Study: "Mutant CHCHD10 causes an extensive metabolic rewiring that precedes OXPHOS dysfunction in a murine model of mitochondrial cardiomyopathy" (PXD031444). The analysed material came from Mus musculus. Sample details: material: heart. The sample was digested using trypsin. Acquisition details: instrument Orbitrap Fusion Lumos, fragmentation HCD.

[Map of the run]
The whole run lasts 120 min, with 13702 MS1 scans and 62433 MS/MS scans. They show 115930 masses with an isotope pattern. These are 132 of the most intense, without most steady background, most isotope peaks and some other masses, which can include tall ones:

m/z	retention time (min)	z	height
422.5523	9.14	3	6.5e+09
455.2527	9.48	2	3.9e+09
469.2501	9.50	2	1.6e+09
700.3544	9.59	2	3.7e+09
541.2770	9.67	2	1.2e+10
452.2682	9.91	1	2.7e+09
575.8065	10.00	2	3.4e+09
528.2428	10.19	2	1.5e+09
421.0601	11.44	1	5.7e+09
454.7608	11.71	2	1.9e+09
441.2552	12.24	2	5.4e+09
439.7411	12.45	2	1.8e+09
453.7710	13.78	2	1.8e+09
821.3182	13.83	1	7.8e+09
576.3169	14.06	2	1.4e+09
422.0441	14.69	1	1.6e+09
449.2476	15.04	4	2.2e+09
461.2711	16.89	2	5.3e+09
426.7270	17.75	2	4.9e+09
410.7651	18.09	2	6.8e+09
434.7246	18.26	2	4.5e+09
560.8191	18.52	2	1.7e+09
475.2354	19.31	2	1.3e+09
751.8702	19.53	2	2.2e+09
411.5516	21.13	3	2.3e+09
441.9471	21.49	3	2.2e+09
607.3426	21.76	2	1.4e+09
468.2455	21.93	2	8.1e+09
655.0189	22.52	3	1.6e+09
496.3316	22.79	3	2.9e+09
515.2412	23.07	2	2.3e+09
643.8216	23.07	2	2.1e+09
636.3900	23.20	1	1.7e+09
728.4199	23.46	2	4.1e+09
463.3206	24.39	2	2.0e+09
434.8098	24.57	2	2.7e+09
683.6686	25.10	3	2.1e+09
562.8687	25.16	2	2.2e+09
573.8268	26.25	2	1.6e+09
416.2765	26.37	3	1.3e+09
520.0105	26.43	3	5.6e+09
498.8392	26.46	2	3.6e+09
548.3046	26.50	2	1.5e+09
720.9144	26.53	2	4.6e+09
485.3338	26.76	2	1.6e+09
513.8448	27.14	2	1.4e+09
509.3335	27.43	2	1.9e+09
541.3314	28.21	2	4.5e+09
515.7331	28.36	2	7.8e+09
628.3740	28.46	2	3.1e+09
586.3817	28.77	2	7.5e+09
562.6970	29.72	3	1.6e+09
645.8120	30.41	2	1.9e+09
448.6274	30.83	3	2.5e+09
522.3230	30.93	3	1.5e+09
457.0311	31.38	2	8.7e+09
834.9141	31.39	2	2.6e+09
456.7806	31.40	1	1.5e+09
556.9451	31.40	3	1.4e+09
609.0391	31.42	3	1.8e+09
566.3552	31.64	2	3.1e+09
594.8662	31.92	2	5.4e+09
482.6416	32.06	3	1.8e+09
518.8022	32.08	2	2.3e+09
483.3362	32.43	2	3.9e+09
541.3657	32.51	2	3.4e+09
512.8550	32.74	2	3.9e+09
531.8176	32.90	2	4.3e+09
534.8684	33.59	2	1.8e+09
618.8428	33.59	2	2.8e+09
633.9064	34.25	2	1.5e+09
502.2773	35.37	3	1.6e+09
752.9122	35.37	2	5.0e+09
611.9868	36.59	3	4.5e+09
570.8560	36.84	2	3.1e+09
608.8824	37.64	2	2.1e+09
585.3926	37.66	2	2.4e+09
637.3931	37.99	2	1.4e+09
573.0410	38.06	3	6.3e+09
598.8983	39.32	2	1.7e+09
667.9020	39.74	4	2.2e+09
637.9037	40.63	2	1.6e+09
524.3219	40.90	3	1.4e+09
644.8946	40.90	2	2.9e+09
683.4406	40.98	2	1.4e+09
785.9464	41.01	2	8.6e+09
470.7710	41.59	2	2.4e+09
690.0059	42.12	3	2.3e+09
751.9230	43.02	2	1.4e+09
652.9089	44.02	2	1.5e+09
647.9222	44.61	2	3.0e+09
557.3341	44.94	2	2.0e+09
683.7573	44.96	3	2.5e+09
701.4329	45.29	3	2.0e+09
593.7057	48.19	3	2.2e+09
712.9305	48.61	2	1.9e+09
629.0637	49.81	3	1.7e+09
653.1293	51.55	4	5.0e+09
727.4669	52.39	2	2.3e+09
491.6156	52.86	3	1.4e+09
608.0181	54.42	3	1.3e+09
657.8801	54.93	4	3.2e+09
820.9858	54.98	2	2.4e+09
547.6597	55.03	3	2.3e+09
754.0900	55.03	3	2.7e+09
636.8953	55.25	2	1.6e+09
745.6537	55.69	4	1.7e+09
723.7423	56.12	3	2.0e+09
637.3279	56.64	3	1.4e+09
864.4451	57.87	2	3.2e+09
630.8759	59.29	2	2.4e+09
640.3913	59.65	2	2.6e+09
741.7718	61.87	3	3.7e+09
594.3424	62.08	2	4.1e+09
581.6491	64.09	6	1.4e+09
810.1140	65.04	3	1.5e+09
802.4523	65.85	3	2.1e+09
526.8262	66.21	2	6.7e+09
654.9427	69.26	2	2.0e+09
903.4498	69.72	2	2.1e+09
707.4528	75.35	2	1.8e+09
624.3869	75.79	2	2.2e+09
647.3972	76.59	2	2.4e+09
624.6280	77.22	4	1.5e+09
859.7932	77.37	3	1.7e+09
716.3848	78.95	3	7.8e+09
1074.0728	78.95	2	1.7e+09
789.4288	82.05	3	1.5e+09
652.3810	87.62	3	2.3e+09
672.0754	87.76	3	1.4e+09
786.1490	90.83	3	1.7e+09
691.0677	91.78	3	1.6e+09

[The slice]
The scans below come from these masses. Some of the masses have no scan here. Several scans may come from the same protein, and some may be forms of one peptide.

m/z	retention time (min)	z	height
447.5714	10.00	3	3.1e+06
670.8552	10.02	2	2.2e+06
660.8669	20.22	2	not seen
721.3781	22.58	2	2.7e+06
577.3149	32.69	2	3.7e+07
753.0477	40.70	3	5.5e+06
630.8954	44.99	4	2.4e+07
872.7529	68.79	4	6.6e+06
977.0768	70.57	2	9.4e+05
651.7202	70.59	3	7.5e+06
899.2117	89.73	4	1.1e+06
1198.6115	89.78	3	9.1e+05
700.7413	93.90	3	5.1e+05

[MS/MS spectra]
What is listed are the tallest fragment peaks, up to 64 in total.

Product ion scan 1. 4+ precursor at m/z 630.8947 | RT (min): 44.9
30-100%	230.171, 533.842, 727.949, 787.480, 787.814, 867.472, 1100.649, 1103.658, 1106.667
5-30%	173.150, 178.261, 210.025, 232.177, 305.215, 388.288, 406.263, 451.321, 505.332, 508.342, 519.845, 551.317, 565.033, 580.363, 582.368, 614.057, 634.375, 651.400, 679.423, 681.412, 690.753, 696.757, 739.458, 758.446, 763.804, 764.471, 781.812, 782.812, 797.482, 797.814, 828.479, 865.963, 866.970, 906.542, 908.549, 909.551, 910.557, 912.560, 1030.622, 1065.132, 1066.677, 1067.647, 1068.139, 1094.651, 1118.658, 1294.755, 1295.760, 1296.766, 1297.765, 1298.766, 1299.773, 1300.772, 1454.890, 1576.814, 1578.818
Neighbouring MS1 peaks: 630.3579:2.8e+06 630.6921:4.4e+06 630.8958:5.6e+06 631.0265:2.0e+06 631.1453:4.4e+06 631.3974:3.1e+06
Putative IDs: {"(+304.21)-TVEK(+304.21)PPK(+304.21)FTEK(+304.21)": "99%"}
Matched peaks: {"727.949": "y7++", "533.842": "b4++", "305.215": "intact tag", "451.321": "y1", "634.375": "b3", "828.479": "y4", "681.412": "y3", "1454.890": "y7", "406.263": "b1", "580.363": "y2", "505.332": "b2", "679.423": "y6++", "1066.677": "b4", "565.033": "b7+++", "614.057": "b8+++", "690.753": "b10+++", "582.368": "b5++"}

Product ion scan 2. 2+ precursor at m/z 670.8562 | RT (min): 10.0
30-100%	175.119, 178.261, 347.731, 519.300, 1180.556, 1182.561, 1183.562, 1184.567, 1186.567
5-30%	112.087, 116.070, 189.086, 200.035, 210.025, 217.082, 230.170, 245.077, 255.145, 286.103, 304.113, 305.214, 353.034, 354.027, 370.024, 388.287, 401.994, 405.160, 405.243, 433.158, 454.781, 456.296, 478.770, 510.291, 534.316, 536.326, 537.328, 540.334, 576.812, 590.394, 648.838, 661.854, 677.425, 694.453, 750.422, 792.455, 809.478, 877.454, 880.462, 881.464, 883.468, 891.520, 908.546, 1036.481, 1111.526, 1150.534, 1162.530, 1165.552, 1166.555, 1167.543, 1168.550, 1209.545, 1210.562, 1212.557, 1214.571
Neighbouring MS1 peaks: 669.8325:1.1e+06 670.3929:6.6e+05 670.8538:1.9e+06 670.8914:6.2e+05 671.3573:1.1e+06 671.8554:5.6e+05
Putative IDs: {"STDEVDSK(+304.21)R": "99%"}
Matched peaks: {"519.300": "y6++", "175.119": "y1", "792.455": "y4-NH3", "433.158": "b4", "454.781": "y5++", "661.854": "precursor-H2O++", "286.103": "b3-H2O", "809.478": "y4", "576.812": "y7++", "677.425": "y3-NH3", "304.113": "b3", "189.086": "b2", "305.214": "intact tag", "908.546": "y5", "891.520": "y5-NH3", "405.243": "y4++", "590.394": "y2-NH3", "405.160": "a4", "694.453": "y3", "112.087": "R-NH3 immonium", "510.291": "y6-H2O++"}

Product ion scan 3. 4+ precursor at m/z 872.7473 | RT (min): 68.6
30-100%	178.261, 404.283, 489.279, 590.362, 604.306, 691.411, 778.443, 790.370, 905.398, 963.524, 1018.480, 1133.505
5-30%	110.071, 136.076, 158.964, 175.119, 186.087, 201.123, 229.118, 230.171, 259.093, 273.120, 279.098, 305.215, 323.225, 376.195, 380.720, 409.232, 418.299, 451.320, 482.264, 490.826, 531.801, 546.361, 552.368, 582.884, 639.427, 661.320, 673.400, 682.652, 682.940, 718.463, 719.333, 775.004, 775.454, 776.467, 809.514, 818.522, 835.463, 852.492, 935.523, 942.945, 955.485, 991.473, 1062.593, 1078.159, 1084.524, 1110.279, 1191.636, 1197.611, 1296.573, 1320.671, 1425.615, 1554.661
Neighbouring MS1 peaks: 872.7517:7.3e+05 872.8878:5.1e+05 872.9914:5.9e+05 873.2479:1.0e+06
Putative IDs: {"(+304.21)-KK(+304.21)DALLSALSIQNYHLEC(+57.02)NETK(+304.21)": "80%", "K(+304.21)K(+304.21)DALLSALSIQNYHLEC(+57.02)NETK(+304.21)": "10%"}
Matched peaks (top candidate): {"1084.524": "y6", "451.320": "y1", "136.076": "Y immonium", "718.463": "b8++", "110.071": "H immonium", "818.522": "b10++", "809.514": "b10-H2O++", "490.826": "b3++", "775.004": "b9++", "582.884": "b5++", "639.427": "b6++", "955.485": "y5", "305.215": "intact tag", "1197.611": "y7", "552.368": "y2", "682.940": "b7++"}

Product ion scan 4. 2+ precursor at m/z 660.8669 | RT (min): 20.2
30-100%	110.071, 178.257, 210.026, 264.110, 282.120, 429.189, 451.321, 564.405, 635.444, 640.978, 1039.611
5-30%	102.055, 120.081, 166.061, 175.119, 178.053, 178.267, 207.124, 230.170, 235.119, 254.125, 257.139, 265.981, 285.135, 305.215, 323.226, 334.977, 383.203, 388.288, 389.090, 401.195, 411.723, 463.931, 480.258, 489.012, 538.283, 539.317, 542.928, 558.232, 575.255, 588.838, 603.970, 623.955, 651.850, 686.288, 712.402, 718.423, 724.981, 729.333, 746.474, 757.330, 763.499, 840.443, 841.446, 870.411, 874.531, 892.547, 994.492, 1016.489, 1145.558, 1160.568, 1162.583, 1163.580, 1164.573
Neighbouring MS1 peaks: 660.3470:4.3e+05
Putative IDs: {"SGHFEQAIK(+304.21)": "99%"}
Matched peaks: {"282.120": "b3", "451.321": "y1", "110.071": "H immonium", "564.405": "y2", "635.444": "y3", "1039.611": "y6", "264.110": "b3-H2O", "429.189": "b4", "892.547": "y5", "558.232": "b5", "401.195": "a4", "757.330": "b7", "763.499": "y4", "285.135": "internal HF", "746.474": "y4-NH3", "305.215": "intact tag", "874.531": "y5-H2O", "870.411": "b8", "588.838": "y7++", "257.139": "internal HF-CO", "686.288": "b6", "102.055": "E immonium", "729.333": "a7", "254.125": "a3", "120.081": "F immonium"}

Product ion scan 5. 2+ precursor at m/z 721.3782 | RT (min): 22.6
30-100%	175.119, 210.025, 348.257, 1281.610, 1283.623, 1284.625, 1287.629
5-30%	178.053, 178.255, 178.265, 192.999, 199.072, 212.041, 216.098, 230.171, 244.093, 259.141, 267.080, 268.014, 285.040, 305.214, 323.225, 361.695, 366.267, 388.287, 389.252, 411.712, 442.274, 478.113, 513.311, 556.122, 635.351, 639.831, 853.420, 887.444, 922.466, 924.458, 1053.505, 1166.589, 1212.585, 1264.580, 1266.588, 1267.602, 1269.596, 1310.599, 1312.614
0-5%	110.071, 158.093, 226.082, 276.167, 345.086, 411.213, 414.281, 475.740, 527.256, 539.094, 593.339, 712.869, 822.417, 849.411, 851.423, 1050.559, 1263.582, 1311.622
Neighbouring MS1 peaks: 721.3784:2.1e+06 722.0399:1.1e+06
Putative IDs: {"C(+57.02)K(+304.21)EMAELTR": "80%"}
Matched peaks: {"175.119": "y1", "1053.505": "b6", "389.252": "y3", "853.420": "b4", "305.214": "intact tag", "259.141": "y2-NH3", "924.458": "b5", "1166.589": "b7", "276.167": "y2", "593.339": "b2", "158.093": "y1-NH3", "527.256": "b6++", "712.869": "precursor-NH3++", "849.411": "y7"}

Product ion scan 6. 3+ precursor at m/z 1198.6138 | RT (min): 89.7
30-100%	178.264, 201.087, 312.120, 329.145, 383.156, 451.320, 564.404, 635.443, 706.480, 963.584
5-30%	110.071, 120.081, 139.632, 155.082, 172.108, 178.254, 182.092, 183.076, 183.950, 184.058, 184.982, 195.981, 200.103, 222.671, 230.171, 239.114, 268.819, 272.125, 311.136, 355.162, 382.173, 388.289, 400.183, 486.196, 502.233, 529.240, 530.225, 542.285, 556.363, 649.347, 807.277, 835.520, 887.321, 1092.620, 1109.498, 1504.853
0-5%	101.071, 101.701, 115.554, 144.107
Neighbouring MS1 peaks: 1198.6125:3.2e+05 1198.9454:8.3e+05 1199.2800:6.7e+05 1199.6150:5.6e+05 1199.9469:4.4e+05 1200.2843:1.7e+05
Putative IDs: {"QAEAFLNNQEYVLAHTEMPTTLEGAEAAIK(+304.21)": "90%"}
Matched peaks: {"451.320": "y1", "564.404": "y2", "635.443": "y3", "383.156": "b4-NH3", "329.145": "b3", "706.480": "y4", "963.584": "y7", "312.120": "b3-NH3", "201.087": "internal AE", "200.103": "b2", "183.076": "b2-NH3", "835.520": "y5", "311.136": "b3-H2O", "400.183": "b4", "382.173": "b4-H2O", "530.225": "b5-NH3", "120.081": "F immonium", "272.125": "internal AEA", "182.092": "b2-H2O", "1504.853": "y12", "1092.620": "y8", "172.108": "a2", "110.071": "H immonium", "529.240": "b5-H2O", "542.285": "internal PTTLE", "239.114": "internal HT", "486.196": "internal NNQE", "101.071": "a1"}

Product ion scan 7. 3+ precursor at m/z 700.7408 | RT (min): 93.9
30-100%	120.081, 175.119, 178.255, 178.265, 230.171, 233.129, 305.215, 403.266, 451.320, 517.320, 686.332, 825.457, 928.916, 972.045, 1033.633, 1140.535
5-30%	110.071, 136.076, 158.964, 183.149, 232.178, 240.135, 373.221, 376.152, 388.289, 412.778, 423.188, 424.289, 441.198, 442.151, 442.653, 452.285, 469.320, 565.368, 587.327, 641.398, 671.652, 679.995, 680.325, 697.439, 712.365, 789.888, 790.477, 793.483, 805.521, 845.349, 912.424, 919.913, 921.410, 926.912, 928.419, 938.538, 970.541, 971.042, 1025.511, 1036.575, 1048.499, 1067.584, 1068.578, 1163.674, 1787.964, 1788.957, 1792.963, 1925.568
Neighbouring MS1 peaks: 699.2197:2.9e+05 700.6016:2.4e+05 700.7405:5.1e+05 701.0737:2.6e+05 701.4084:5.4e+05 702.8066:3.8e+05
Putative IDs: {"(+304.21)-FMELLEPLSERK(+304.21)": "98%"}
Matched peaks: {"451.320": "y1", "305.215": "intact tag", "825.457": "b4", "517.320": "y6++", "120.081": "F immonium", "1033.633": "y6", "452.285": "b1", "712.365": "b3", "938.538": "b5", "1068.578": "b6 isotope", "1067.584": "b6", "424.289": "a1"}

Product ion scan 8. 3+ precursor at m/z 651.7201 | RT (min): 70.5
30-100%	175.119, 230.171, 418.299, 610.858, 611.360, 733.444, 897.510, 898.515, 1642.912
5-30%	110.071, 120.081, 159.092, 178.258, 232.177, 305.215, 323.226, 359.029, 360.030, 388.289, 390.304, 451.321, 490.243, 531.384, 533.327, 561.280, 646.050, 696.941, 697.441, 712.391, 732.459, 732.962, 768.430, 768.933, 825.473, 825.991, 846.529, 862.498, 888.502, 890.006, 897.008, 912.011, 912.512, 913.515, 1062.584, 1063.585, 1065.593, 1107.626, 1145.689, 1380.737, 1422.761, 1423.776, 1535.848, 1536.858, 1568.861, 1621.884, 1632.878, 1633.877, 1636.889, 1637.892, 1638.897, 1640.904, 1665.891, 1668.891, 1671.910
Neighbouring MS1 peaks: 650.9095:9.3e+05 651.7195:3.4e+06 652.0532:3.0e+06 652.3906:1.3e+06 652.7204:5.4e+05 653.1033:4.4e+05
Putative IDs: {"(+304.21)-LISDINK(+304.21)AWER": "99%"}
Matched peaks: {"611.360": "y7++ isotope", "610.858": "y7++", "175.119": "y1", "733.444": "b4", "418.299": "b1", "305.215": "intact tag", "768.933": "y10++ isotope", "531.384": "b2", "1423.776": "y9 isotope", "732.962": "b8++ isotope", "768.430": "y10++", "697.441": "b7++ isotope", "732.459": "b8++", "696.941": "b7++", "390.304": "a1", "1422.761": "y9", "159.092": "W immonium", "1536.858": "y10 isotope", "561.280": "y4", "1535.848": "y10", "846.529": "b5", "490.243": "y3", "646.050": "precursor-NH3+++", "1107.626": "y6"}

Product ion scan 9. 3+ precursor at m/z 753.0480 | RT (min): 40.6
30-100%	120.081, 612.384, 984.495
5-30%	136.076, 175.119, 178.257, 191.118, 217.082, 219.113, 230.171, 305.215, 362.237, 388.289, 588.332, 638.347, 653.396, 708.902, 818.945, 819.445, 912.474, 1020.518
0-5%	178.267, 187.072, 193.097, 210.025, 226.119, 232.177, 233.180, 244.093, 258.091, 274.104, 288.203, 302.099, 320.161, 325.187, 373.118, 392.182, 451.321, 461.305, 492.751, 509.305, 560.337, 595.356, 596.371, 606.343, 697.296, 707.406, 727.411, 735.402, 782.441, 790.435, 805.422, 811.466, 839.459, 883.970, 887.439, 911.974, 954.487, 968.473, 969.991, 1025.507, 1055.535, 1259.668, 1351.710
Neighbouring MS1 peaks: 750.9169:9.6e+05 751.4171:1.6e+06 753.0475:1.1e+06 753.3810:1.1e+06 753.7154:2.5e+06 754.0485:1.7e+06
Putative IDs: {"FATDGEGYK(+304.21)PC(+57.02)DPQVIR": "99%"}
Matched peaks: {"612.384": "y5", "984.495": "y8", "120.081": "F immonium", "305.215": "intact tag", "191.118": "a2", "219.113": "b2", "175.119": "y1", "653.396": "internal GYK(+304.21)", "708.902": "y9++", "819.445": "y11++ isotope", "818.945": "y11++", "136.076": "Y immonium", "217.082": "internal TD", "373.118": "internal PC(+57.02)D", "492.751": "y8++", "595.356": "y5-NH3", "805.422": "internal K(+304.21)PC(+57.02)D", "887.439": "y7", "325.187": "internal PQV", "226.119": "internal PQ", "274.104": "internal TDG", "187.072": "internal GE", "244.093": "internal GEG", "302.099": "internal DGE", "320.161": "b3", "596.371": "internal YK(+304.21)", "911.974": "y13++", "1055.535": "y16++", "727.411": "y6", "790.435": "y10++", "288.203": "y2", "697.296": "internal PC(+57.02)DPQV", "258.091": "internal PC(+57.02)", "782.441": "internal EGYK(+304.21)"}

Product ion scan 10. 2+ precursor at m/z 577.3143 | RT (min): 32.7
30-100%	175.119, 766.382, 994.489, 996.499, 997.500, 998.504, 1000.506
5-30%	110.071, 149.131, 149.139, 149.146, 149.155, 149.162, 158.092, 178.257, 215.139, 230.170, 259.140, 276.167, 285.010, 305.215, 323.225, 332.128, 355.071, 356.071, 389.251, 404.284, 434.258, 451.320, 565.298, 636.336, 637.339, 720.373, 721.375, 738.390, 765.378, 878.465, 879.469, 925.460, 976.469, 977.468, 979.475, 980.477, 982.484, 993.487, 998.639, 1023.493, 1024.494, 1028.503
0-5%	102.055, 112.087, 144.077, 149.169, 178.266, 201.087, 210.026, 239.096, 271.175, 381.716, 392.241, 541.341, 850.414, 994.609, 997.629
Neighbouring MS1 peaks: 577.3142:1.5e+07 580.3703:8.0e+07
Putative IDs: {"(+304.21)-EMAELTR": "99%"}
Matched peaks: {"175.119": "y1", "765.378": "b4", "389.251": "y3", "434.258": "b1", "259.140": "y2-NH3", "636.336": "b3", "565.298": "b2", "720.373": "y6", "305.215": "intact tag", "158.092": "y1-NH3", "276.167": "y2", "878.465": "b5", "102.055": "E immonium", "112.087": "R-NH3 immonium"}

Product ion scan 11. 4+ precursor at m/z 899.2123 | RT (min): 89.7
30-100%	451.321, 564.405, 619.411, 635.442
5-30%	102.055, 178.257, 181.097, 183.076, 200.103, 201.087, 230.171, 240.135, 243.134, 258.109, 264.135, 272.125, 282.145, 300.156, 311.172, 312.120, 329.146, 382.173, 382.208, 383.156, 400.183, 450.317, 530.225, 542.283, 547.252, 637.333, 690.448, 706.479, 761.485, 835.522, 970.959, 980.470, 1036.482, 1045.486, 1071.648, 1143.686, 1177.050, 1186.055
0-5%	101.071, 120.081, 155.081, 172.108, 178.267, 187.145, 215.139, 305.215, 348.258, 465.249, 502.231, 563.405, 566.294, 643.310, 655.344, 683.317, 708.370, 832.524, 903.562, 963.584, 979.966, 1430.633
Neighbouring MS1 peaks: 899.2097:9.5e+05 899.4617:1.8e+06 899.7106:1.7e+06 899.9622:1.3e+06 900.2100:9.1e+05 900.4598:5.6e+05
The same neutral mass as scan 6, at another charge and at about the same time. Recurring here: that scan's b3, b4, y1, y2, y3, y4, y5 and y7.
Putative IDs: {"QAEAFLNNQEYVLAHTEMPTTLEGAEAAIK(+304.21)": "90%"}
Matched peaks: {"451.321": "y1", "564.405": "y2", "635.442": "y3", "706.479": "y4", "383.156": "b4-NH3", "201.087": "internal AE", "329.146": "b3", "530.225": "b5-NH3", "1045.486": "b18++", "282.145": "internal PTT-H2O", "312.120": "b3-NH3", "300.156": "internal PTT", "200.103": "b2", "258.109": "internal QE", "970.959": "b17-H2O++", "835.522": "y5", "1036.482": "b18-H2O++", "272.125": "internal AEA", "1186.055": "b21-H2O++", "400.183": "b4", "382.173": "b4-H2O", "547.252": "b5", "980.470": "b17++ isotope", "102.055": "E immonium", "243.134": "internal LE", "183.076": "b2-NH3", "542.283": "internal PTTLE", "120.081": "F immonium", "101.071": "a1", "215.139": "internal TL", "187.145": "internal TL-CO", "963.584": "y7", "979.966": "b17++", "305.215": "intact tag", "172.108": "a2", "643.310": "b6-NH3"}

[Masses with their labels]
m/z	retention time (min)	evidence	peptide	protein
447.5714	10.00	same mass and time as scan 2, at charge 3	STDEVDSK(+304.21)R	Sptbn1
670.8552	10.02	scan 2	STDEVDSK(+304.21)R	Sptbn1
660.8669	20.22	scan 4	SGHFEQAIK(+304.21)	Sptbn1
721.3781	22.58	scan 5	C(+57.02)K(+304.21)EMAELTR (uncertain)	Sptbn1, if the peptide is right
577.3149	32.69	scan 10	(+304.21)-EMAELTR	Sptbn1 (or a close relative)
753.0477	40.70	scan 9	FATDGEGYK(+304.21)PC(+57.02)DPQVIR	Sptbn1
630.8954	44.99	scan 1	(+304.21)-TVEK(+304.21)PPK(+304.21)FTEK(+304.21)	Sptbn1
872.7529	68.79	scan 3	(+304.21)-KK(+304.21)DALLSALSIQNYHLEC(+57.02)NETK(+304.21) (site uncertain)	Sptbn1
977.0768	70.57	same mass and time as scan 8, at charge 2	(+304.21)-LISDINK(+304.21)AWER	Sptbn1
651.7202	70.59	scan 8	(+304.21)-LISDINK(+304.21)AWER	Sptbn1
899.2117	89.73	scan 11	QAEAFLNNQEYVLAHTEMPTTLEGAEAAIK(+304.21)	Sptbn1
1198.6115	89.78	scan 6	QAEAFLNNQEYVLAHTEMPTTLEGAEAAIK(+304.21)	Sptbn1
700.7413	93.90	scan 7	(+304.21)-FMELLEPLSERK(+304.21)	Sptbn1

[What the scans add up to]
- Scans 1, 2, 3, 4, 6, 7, 8, 9, 10 and 11: 9 peptides of Spectrin beta chain, non-erythrocytic 1 (Sptbn1, Q62261). These scans cover residues 349-359, 388-398, 594-610, 691-699, 833-839, 947-968, 1180-1209, 1452-1460 and 1467-1478 of its 2363 residues. 1 of the peptides could also come from a close relative. Scan 5 may belong here too.